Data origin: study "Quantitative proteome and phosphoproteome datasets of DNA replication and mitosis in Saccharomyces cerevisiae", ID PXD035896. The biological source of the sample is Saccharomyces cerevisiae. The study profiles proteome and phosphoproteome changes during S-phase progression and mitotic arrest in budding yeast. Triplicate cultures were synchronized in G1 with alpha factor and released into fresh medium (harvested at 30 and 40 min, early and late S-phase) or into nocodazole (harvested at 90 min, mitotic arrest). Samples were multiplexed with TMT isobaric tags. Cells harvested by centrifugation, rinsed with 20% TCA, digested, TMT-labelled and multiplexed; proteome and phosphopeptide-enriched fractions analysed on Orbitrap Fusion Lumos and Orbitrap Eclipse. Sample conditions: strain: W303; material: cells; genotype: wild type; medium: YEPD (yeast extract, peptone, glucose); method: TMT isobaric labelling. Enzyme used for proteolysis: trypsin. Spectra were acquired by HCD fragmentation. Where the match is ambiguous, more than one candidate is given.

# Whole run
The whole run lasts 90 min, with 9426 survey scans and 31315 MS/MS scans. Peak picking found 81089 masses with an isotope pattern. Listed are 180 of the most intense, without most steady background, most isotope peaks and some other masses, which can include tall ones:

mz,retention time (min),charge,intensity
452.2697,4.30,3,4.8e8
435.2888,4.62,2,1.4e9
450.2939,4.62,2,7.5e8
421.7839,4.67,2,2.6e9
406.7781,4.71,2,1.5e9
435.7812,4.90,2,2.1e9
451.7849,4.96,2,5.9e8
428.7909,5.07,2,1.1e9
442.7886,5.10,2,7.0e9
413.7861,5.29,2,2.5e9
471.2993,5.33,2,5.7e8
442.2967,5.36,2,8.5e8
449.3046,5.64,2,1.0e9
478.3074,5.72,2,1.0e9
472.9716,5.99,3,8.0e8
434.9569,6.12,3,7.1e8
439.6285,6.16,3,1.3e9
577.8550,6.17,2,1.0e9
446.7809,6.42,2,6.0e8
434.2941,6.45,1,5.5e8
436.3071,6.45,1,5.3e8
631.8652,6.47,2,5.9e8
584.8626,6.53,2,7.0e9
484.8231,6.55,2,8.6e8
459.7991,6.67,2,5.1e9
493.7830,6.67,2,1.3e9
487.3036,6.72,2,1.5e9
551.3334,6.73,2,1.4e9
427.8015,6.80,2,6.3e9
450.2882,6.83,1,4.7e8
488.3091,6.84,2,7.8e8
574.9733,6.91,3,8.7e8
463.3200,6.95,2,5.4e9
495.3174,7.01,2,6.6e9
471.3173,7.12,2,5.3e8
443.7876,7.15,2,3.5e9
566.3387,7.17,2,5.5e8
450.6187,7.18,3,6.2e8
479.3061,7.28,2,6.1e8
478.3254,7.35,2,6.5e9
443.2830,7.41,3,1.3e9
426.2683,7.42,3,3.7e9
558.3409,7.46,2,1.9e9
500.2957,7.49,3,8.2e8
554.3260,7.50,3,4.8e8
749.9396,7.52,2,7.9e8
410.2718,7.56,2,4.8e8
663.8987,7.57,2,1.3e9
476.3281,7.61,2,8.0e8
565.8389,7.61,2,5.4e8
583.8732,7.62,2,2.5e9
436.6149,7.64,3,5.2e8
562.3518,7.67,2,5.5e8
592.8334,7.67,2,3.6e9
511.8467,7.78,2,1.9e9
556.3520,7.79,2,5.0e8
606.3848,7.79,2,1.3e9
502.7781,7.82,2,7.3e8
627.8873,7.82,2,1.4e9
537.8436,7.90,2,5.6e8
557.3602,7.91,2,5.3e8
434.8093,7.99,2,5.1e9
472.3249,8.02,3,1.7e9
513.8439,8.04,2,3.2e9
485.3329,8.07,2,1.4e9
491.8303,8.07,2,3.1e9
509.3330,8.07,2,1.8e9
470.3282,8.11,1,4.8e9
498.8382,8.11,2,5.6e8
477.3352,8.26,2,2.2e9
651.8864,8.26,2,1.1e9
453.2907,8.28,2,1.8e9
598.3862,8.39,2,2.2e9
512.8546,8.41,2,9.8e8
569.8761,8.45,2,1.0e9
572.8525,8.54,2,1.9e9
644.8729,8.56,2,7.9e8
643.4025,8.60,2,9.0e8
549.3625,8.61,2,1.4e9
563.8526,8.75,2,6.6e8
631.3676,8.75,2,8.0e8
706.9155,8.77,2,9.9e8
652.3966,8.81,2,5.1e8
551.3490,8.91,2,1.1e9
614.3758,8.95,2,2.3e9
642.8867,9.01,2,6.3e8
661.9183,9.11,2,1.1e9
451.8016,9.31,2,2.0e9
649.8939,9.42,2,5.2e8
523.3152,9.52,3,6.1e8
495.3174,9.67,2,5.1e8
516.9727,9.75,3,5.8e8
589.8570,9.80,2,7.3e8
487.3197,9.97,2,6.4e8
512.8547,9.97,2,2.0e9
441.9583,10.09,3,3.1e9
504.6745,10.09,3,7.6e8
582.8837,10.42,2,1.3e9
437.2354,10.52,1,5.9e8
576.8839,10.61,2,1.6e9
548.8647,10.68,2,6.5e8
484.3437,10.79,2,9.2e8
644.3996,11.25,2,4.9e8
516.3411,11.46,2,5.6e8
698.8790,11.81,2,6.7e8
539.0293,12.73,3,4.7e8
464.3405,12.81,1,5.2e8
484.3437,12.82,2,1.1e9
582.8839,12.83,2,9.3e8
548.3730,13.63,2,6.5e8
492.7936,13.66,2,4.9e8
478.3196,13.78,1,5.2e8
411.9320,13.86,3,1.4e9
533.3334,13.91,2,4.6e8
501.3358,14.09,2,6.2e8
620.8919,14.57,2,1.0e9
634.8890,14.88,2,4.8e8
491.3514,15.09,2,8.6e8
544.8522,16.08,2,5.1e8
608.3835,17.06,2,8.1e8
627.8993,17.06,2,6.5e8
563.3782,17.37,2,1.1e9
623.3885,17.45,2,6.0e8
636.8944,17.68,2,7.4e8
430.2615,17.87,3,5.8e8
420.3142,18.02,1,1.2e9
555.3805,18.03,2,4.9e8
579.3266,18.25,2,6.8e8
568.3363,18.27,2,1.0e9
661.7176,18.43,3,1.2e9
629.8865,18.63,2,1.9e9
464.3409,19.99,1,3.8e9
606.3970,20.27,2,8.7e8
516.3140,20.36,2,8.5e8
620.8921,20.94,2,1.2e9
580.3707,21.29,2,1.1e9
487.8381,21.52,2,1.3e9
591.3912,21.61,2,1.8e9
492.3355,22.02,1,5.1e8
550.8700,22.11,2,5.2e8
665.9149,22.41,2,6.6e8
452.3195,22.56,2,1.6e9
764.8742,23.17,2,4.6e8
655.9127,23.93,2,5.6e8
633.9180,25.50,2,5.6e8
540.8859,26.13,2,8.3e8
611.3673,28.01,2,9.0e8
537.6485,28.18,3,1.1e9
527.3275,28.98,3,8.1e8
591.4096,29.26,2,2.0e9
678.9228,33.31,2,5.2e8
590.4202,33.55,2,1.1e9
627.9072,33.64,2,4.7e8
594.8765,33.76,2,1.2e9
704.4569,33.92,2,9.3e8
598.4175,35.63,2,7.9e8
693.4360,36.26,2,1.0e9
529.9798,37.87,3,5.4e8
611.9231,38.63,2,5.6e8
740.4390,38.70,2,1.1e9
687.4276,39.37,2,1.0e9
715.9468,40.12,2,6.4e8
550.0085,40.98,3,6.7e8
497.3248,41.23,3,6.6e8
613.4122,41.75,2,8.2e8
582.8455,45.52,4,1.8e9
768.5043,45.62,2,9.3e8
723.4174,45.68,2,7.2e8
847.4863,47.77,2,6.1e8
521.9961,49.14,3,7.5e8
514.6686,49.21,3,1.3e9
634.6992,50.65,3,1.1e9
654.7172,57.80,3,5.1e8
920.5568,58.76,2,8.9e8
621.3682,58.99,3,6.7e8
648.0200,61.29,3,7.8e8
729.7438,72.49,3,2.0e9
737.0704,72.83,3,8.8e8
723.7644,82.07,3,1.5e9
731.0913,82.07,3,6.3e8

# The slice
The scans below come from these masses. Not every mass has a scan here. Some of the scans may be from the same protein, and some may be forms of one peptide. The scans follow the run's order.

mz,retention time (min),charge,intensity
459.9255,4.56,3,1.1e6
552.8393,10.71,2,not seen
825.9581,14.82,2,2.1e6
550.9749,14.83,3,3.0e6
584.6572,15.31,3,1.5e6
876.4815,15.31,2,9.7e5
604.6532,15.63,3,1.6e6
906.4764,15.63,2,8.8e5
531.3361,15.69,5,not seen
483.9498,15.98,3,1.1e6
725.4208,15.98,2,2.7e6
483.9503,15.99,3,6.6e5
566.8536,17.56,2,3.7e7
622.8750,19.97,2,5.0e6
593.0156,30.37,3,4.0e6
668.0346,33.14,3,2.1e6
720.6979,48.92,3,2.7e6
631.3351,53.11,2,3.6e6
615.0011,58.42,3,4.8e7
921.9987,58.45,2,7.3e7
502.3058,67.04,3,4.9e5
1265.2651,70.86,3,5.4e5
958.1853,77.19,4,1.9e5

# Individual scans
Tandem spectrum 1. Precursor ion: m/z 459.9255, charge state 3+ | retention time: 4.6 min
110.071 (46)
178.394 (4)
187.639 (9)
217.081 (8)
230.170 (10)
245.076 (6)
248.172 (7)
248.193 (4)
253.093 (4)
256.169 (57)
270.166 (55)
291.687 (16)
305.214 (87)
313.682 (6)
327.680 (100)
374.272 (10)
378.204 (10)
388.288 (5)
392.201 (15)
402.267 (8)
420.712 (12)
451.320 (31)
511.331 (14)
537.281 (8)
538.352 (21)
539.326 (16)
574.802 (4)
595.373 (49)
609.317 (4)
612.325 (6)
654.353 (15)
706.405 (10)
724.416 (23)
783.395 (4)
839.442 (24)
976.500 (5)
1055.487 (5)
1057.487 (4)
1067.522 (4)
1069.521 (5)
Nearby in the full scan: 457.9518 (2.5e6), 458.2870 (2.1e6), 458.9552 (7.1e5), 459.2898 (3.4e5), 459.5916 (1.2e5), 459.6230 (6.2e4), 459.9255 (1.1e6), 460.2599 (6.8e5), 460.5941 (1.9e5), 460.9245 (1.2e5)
Likeliest peptide: [TMTpro]-PHDEGSK[TMTpro] (99%)
Matched peaks:
327.680	b3 2+
305.214	intact tag
270.166	b2 2+
595.373	y3
110.071	Imm-H
451.320	y1
839.442	y5
724.416	y4
538.352	y2
539.326	b2
392.201	b4 2+
654.353	b3
511.331	a2
420.712	b5 2+
374.272	a1
706.405	y4-H2O
402.267	b1
217.081	DE-CO internal
245.076	DE internal
976.500	y6
253.093	HD internal
783.395	b4

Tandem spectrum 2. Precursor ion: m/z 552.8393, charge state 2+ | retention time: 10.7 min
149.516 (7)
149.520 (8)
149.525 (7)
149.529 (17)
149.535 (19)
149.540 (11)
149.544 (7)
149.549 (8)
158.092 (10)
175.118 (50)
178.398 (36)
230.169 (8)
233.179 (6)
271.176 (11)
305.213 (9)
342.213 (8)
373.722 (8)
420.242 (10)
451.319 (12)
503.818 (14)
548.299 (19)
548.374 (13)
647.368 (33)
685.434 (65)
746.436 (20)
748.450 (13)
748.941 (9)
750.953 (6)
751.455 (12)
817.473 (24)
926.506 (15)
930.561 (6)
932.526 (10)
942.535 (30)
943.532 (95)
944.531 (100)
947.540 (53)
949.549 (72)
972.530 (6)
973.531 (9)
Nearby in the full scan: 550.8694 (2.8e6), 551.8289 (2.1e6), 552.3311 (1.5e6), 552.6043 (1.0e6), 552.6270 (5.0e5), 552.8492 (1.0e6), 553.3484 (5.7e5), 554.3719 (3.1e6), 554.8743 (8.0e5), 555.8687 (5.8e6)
Likeliest peptide: [TMTpro]-DQVVALR (90%)
Matched peaks:
685.434	y6
175.118	y1
647.368	b3
817.473	b5
746.436	b4
548.299	b2
271.176	y2-NH3
420.242	b1
158.092	y1-NH3
305.213	intact tag
342.213	y3-NH3
930.561	b6

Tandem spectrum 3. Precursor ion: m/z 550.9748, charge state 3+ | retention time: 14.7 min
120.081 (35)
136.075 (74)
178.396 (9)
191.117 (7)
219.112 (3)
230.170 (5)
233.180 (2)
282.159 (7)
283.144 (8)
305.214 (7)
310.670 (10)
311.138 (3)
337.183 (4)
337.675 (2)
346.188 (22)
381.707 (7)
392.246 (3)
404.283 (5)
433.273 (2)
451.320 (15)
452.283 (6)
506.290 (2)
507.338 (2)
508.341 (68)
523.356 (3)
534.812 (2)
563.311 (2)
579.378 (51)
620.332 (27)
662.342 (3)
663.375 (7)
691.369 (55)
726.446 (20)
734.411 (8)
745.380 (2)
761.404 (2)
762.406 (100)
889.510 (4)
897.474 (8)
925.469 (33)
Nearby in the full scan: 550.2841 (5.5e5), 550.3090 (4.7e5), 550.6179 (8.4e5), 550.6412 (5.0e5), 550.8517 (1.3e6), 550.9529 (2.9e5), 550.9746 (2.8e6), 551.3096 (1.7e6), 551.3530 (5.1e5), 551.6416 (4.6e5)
Likeliest peptide: [TMTpro]-SNGGAAYFAGK[TMTpro] (99%)
Matched peaks:
762.406	b6
136.075	Imm-Y
508.341	y2
691.369	b5
579.378	y3
120.081	Imm-F
925.469	b7
620.332	b4
726.446	y4
451.320	y1
283.144	YF-CO internal
897.474	a7
734.411	a6
305.214	intact tag
191.117	FA-CO internal
663.375	a5
889.510	y5
219.112	FA internal
311.138	YF internal
392.246	b1
563.311	b3
506.290	b2
745.380	b6-NH3

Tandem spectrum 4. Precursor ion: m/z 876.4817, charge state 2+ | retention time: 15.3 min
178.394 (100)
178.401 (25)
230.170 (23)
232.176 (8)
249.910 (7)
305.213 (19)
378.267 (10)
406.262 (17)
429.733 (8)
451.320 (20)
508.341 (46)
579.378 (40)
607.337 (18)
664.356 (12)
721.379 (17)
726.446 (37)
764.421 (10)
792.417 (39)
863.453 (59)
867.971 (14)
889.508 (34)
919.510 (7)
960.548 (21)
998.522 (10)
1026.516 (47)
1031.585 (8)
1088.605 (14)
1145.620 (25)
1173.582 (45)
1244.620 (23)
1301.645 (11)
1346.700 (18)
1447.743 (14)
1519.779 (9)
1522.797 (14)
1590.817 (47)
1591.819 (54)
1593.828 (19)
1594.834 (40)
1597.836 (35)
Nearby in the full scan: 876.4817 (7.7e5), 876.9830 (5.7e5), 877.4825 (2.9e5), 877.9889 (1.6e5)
Compared with scan 3, the neutral mass is about 101.05 Da heavier. Recurring here: scan 3's y1, y2, y3, y4 and y5. Shifted by that mass: scan 3's b2 to 607.337 (b3 here), b3 to 664.356 (b4 here), b4 to 721.379 (b5 here), b5 to 792.417 (b6 here), b6 to 863.453 (b7 here).
Likeliest peptide: [TMTpro]-TSNGGAAYFAGK[TMTpro] (99%)
Matched peaks:
863.453	b7
1026.516	b8
508.341	y2
1173.582	b9
579.378	y3
792.417	b6
726.446	y4
889.508	y5
1145.620	y9
1244.620	b10
960.548	y6
451.320	y1
305.213	intact tag
1346.700	y11
607.337	b3
721.379	b5
406.262	b1
1088.605	y8
867.971	precursor-NH3 2+
664.356	b4
1301.645	b11
764.421	a6
378.267	a1
998.522	a8
1031.585	y7

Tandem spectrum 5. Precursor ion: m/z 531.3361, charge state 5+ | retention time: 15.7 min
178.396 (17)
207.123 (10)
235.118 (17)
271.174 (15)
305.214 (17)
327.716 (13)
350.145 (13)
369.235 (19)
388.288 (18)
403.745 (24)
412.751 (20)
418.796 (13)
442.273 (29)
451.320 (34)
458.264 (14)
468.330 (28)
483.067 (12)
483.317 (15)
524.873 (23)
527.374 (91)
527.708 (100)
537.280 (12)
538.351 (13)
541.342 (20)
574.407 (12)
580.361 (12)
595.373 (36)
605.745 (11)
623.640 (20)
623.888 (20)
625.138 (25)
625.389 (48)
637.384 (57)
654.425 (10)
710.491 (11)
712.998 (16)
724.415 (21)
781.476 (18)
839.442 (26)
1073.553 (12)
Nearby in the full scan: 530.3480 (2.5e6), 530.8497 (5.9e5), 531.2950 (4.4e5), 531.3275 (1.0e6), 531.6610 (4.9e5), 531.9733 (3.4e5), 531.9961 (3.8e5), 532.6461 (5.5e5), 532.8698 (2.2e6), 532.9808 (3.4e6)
Relative to scan 1, the neutral mass is about 1274.89 Da heavier. The peaks in common include scan 1's y1, y2, y3, y4 and y5.
Likeliest peptide: [TMTpro]-K[TMTpro]VVIVK[TMTpro]PHDEGSK[TMTpro] (99%)
Matched peaks:
527.708	b6 3+ 13C
527.374	b6 3+
595.373	y3
451.320	y1
468.330	b3 2+
839.442	y5
524.873	b4 2+
724.415	y4
305.214	intact tag
418.796	b2 2+
350.145	PHD internal
538.351	y2
537.280	y7 2+
574.407	b5 2+
1073.553	y7

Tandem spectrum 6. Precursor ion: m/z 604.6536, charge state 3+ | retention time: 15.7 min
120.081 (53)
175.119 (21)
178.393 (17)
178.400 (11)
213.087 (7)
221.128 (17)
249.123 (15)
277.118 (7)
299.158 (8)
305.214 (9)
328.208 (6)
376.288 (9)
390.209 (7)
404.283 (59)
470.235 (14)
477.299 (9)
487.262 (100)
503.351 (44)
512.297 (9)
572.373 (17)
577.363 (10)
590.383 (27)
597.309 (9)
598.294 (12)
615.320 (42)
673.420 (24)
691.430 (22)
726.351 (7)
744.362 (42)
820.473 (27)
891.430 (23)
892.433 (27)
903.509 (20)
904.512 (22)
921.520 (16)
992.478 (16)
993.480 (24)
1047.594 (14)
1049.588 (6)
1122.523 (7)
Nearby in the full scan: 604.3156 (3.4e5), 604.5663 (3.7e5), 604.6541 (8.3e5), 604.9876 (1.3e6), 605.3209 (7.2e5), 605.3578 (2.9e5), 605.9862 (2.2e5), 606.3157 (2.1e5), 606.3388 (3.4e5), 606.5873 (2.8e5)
Likeliest peptide: [TMTpro]-VVSTETFEQPSQR (99%)
Matched peaks:
487.262	y4
404.283	b1
120.081	Imm-F
503.351	b2
615.320	y5
744.362	y6
590.383	b3
820.473	b5
673.420	b4-H2O
891.430	y7
904.512	b6-H2O 13C
691.430	b4
175.119	y1
903.509	b6-H2O
221.128	TF-CO internal
572.373	b3-H2O
921.520	b6
992.478	y8
249.123	TF internal
470.235	y4-NH3
598.294	y5-NH3
597.309	y5-H2O
376.288	a1
305.214	intact tag
299.158	y5-H2O 2+
390.209	y3
726.351	y6-H2O
277.118	FE internal

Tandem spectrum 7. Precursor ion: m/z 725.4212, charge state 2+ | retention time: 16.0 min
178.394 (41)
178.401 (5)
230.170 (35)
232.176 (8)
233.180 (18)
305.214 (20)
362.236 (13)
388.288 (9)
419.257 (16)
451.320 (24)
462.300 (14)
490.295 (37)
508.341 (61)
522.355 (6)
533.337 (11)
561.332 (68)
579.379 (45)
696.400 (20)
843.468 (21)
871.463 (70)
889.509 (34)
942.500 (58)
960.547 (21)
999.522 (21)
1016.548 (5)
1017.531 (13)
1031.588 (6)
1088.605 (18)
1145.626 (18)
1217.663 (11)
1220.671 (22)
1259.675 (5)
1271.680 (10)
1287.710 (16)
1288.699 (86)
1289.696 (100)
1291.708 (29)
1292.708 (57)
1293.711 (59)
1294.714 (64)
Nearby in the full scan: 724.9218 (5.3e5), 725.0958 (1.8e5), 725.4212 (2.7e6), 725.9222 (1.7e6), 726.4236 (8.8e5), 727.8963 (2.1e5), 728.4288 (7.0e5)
Compared with scan 3, the neutral mass is about 201.07 Da lighter. Shared peaks include scan 3's y1, y2, y3 and y5. Shifted by that mass: scan 3's b3 to 362.236 (b1 here), b4 to 419.257 (b2 here), b5 to 490.295 (b3 here), b6 to 561.332 (b4 here).
Likeliest peptide: [TMTpro]-GGAAYFAGK[TMTpro] (99%)
Matched peaks:
871.463	b6
561.332	b4
508.341	y2
942.500	b7
579.379	y3
490.295	b3
889.509	y5
451.320	y1
999.522	b8
960.547	y6
843.468	a6
305.214	intact tag
1088.605	y8
419.257	b2
462.300	a3
362.236	b1
533.337	a4
1031.588	y7

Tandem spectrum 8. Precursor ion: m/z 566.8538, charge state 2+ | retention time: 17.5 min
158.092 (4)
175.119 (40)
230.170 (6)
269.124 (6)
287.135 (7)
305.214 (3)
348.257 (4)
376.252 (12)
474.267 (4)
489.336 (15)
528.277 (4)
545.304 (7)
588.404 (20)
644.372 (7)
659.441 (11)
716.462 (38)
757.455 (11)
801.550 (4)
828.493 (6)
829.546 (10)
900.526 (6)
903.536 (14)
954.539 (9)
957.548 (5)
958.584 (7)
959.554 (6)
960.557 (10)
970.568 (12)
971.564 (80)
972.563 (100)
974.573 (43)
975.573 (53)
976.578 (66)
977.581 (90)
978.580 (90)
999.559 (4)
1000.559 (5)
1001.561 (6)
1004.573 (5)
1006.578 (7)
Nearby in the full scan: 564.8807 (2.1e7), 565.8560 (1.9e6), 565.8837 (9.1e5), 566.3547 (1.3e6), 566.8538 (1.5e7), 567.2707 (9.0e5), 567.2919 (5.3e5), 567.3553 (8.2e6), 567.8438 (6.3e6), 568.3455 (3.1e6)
Likeliest peptide: [TMTpro]-ALVAGIER (99%)
Matched peaks:
175.119	y1
716.462	b5
588.404	b3
489.336	b2
376.252	b1
757.455	y7
659.441	b4
829.546	b6
545.304	y5
287.135	y2-NH3
958.584	b7
644.372	y6
528.277	y5-NH3
474.267	y4
348.257	a1
801.550	a6
158.092	y1-NH3
305.214	intact tag

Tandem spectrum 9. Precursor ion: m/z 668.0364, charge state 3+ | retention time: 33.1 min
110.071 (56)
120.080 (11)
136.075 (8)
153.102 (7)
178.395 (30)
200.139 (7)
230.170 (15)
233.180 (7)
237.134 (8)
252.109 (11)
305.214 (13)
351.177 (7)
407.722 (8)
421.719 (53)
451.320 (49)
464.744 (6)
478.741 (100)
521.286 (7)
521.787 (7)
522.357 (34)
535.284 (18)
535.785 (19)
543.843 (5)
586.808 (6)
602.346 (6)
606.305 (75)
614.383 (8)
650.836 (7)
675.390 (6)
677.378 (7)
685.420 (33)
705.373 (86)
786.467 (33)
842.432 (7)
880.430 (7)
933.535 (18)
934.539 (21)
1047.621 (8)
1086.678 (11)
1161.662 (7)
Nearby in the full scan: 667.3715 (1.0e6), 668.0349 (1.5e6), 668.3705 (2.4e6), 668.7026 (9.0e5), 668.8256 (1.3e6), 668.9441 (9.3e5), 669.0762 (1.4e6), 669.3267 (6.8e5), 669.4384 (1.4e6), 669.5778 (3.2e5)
Likeliest peptide: [TMTpro]-GEDVHNLFTYAK[TMTpro] (99%)
Matched peaks:
478.741	b6 2+
705.373	b4
606.305	b3
110.071	Imm-H
421.719	b5 2+
451.320	y1
522.357	y2
685.420	y3
786.467	y4
535.785	b7 2+ 13C
933.535	y5
535.284	b7 2+
305.214	intact tag
120.080	Imm-F
252.109	HN internal
136.075	Imm-Y
237.134	VH internal
351.177	VHN internal
677.378	a4
842.432	b5

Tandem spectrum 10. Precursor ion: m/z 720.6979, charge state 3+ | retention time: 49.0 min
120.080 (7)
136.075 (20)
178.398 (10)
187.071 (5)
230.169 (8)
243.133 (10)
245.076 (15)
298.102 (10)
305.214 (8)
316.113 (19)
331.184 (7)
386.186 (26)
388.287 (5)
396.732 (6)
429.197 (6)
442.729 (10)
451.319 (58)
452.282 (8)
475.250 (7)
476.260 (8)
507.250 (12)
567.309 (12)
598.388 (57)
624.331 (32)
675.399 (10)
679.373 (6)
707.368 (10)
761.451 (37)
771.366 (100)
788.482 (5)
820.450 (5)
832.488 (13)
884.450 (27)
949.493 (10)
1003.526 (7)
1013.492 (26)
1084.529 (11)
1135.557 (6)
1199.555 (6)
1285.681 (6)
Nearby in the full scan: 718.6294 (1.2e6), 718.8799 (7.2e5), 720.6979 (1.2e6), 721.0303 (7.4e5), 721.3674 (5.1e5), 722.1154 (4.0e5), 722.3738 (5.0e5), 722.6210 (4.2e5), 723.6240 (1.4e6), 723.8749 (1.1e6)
Likeliest peptide: [TMTpro]-FDGM[Oxidation]LEADEAYFK[TMTpro] (99%)
Matched peaks:
771.366	b4
451.319	y1
598.388	y2
761.451	y3
624.331	b3
884.450	b5
1013.492	b6
136.075	Imm-Y
316.113	EAD internal
245.076	DE internal
832.488	y4
567.309	b2
1084.529	b7
243.133	LE internal
949.493	b6-CH4SO
298.102	EAD-H2O internal
707.368	b4-CH4SO
305.214	intact tag
452.282	b1
120.080	Imm-F
1135.557	b8-CH4SO
429.197	LEAD internal
1199.555	b8
820.450	b5-CH4SO
187.071	AD internal

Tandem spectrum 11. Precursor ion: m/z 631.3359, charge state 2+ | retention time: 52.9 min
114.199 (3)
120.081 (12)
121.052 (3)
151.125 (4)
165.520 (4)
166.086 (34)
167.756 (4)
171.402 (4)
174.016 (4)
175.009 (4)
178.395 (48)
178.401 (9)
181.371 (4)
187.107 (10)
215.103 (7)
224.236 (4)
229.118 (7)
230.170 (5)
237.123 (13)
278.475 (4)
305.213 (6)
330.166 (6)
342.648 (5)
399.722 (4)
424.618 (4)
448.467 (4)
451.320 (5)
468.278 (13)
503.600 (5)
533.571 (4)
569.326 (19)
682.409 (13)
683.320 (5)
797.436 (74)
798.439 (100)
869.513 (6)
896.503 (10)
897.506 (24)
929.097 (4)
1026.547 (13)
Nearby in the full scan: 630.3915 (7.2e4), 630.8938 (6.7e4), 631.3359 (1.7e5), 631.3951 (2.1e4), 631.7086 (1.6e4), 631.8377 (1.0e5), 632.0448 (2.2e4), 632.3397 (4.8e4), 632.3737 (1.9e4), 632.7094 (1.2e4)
Likeliest peptide: [TMTpro]-YTLDVEAF (99%)
Matched peaks:
797.436	b4
166.086	y1
569.326	b2
237.123	y2
682.409	b3
468.278	b1
120.081	Imm-F
896.503	b5
330.166	TLD internal
305.213	intact tag

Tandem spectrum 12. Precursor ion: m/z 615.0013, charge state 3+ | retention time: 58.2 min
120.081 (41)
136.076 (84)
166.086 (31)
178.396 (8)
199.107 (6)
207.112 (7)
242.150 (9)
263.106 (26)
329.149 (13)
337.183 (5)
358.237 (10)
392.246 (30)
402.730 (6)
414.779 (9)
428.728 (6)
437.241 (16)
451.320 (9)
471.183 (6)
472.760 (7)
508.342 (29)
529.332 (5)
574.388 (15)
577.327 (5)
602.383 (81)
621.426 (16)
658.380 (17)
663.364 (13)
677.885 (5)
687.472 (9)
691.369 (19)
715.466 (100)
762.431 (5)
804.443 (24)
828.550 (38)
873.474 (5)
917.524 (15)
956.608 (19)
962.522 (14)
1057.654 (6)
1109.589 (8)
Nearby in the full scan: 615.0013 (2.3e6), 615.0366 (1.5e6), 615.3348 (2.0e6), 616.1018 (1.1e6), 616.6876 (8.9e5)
Likeliest peptide: [TMTpro]-SPIILQTSNGGAAYF (99%)
Matched peaks:
715.466	b4
136.076	Imm-Y
602.383	b3
120.081	Imm-F
828.550	b5
166.086	y1
392.246	b1
956.608	b6
574.388	a3
329.149	y2
687.472	a4
242.150	LQ internal
1057.654	b7

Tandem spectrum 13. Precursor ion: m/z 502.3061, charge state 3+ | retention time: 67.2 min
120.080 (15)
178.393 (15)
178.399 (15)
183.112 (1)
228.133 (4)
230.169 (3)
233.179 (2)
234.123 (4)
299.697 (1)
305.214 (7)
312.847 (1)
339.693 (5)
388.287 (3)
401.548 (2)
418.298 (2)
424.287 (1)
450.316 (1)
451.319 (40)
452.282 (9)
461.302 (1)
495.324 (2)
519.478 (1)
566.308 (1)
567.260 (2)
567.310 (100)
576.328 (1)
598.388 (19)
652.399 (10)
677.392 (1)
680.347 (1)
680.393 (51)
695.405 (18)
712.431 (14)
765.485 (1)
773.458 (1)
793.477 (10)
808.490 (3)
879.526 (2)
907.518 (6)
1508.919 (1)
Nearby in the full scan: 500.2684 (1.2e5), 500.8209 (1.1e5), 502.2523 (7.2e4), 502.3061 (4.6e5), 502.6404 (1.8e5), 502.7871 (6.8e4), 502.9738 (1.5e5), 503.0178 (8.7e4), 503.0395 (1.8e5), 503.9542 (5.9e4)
Likeliest peptide: [TMTpro]-FDILNFK[TMTpro] (99%)
Matched peaks:
567.310	b2
680.393	b3
451.319	y1
598.388	y2
695.405	y3-NH3
120.080	Imm-F
712.431	y3
793.477	b4
652.399	a3
452.282	b1
305.214	intact tag
907.518	b5
228.133	LN internal
808.490	y4-NH3
879.526	a5
424.287	a1
765.485	a4
299.697	y2 2+

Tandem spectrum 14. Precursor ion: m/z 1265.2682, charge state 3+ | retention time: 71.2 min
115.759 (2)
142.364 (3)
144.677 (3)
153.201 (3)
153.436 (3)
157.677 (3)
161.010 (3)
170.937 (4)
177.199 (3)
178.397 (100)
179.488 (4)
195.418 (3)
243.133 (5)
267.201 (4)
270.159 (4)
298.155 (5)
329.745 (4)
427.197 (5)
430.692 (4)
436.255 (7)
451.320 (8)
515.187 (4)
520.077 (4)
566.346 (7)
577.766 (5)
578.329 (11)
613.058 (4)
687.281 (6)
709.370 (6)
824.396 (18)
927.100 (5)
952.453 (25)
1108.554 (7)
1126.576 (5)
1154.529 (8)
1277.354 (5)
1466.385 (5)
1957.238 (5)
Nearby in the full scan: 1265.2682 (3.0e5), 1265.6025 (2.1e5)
Likeliest peptide: [TMTpro]-MAAMDQW[Oxidation]LEMEIGITGGEEDGVNNENADK[TMTpro] via the M+2 peak (90%)
Matched peaks:
952.453	b6
824.396	b5
578.329	b3
1154.529	b7
451.320	y1
1108.554	y7
566.346	y2
436.255	b1
709.370	b4

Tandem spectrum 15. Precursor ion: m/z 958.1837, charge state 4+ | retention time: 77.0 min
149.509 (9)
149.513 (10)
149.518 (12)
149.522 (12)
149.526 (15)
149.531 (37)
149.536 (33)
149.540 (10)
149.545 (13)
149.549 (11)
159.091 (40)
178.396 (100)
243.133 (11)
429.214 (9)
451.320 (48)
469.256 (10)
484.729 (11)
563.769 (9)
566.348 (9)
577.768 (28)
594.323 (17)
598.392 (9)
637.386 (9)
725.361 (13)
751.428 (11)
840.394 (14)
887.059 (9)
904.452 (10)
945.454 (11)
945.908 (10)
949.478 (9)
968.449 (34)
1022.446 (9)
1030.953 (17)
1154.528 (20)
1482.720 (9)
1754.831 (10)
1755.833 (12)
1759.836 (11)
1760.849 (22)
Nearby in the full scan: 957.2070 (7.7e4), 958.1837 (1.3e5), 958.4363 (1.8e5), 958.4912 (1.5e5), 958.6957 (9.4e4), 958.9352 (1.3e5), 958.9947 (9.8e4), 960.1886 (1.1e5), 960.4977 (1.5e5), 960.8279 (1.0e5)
Likeliest peptide: [TMTpro]-M[Oxidation]AAMDQWLEMEIGITGGEEDGVNNENADK[TMTpro] plus a calcium ion in place of two protons (+37.947 Da), site not determined (40%)
Matched peaks:
451.320	y1
159.091	Imm-W
968.449	b6
1154.528	b7
594.323	b3
1030.953	y17 2+
840.394	b5
725.361	b4
751.428	y4
904.452	b6-CH4SO
945.908	y15 2+
566.348	y2
429.214	WLE internal
637.386	y3
1022.446	y17-NH3 2+

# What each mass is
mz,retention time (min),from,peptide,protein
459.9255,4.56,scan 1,[TMTpro]-PHDEGSK[TMTpro],RPL27A (or a close relative)
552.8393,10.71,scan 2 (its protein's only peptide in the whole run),[TMTpro]-DQVVALR,NCR1 (rests on one peptide)
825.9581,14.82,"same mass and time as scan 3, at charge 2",[TMTpro]-SNGGAAYFAGK[TMTpro],FBA1
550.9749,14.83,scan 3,[TMTpro]-SNGGAAYFAGK[TMTpro],FBA1
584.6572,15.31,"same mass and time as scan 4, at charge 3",[TMTpro]-TSNGGAAYFAGK[TMTpro],FBA1
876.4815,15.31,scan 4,[TMTpro]-TSNGGAAYFAGK[TMTpro],FBA1
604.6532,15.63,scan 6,[TMTpro]-VVSTETFEQPSQR,RPL27A (or a close relative)
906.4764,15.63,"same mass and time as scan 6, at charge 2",[TMTpro]-VVSTETFEQPSQR,RPL27A (or a close relative)
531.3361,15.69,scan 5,[TMTpro]-K[TMTpro]VVIVK[TMTpro]PHDEGSK[TMTpro],RPL27A (or a close relative)
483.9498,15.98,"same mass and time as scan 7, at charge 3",[TMTpro]-GGAAYFAGK[TMTpro],FBA1
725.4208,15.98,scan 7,[TMTpro]-GGAAYFAGK[TMTpro],FBA1
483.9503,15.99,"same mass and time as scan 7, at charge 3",[TMTpro]-GGAAYFAGK[TMTpro],FBA1
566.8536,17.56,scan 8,[TMTpro]-ALVAGIER,RPL27A (or a close relative)
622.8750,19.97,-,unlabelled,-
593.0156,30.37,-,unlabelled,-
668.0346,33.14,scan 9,[TMTpro]-GEDVHNLFTYAK[TMTpro],FBA1
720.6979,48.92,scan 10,[TMTpro]-FDGM[Oxidation]LEADEAYFK[TMTpro],FBA1
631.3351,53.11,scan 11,[TMTpro]-YTLDVEAF,RPL27A (or a close relative)
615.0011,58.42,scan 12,[TMTpro]-SPIILQTSNGGAAYF,FBA1
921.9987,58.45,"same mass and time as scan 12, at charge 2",[TMTpro]-SPIILQTSNGGAAYF,FBA1
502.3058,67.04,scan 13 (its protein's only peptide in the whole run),[TMTpro]-FDILNFK[TMTpro],OPY1 (rests on one peptide)
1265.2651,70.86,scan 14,[TMTpro]-MAAMDQW[Oxidation]LEMEIGITGGEEDGVNNENADK[TMTpro] via the M+2 peak,FBA1
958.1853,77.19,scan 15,[TMTpro]-M[Oxidation]AAMDQWLEMEIGITGGEEDGVNNENADK[TMTpro] with a calcium ion in place of two protons (+37.947 Da) (unlocalised) (only a guess),"FBA1, if the peptide is right"

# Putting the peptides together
- Scans 1, 5, 6, 8 and 11: 5 peptides of Large ribosomal subunit protein eL27A (RPL27A, P0C2H6). These scans cover residues 22-34, 41-48, 85-92 and 95-107 of its 136 residues. Each could also come from a close relative.
- Scans 3, 4, 7, 9, 10, 12 and 14: 7 peptides of Fructose-bisphosphate aldolase (FBA1, P14540). These scans cover residues 16-27, 56-73, 120-132 and 165-193 of its 359 residues. Scan 15 may belong here too.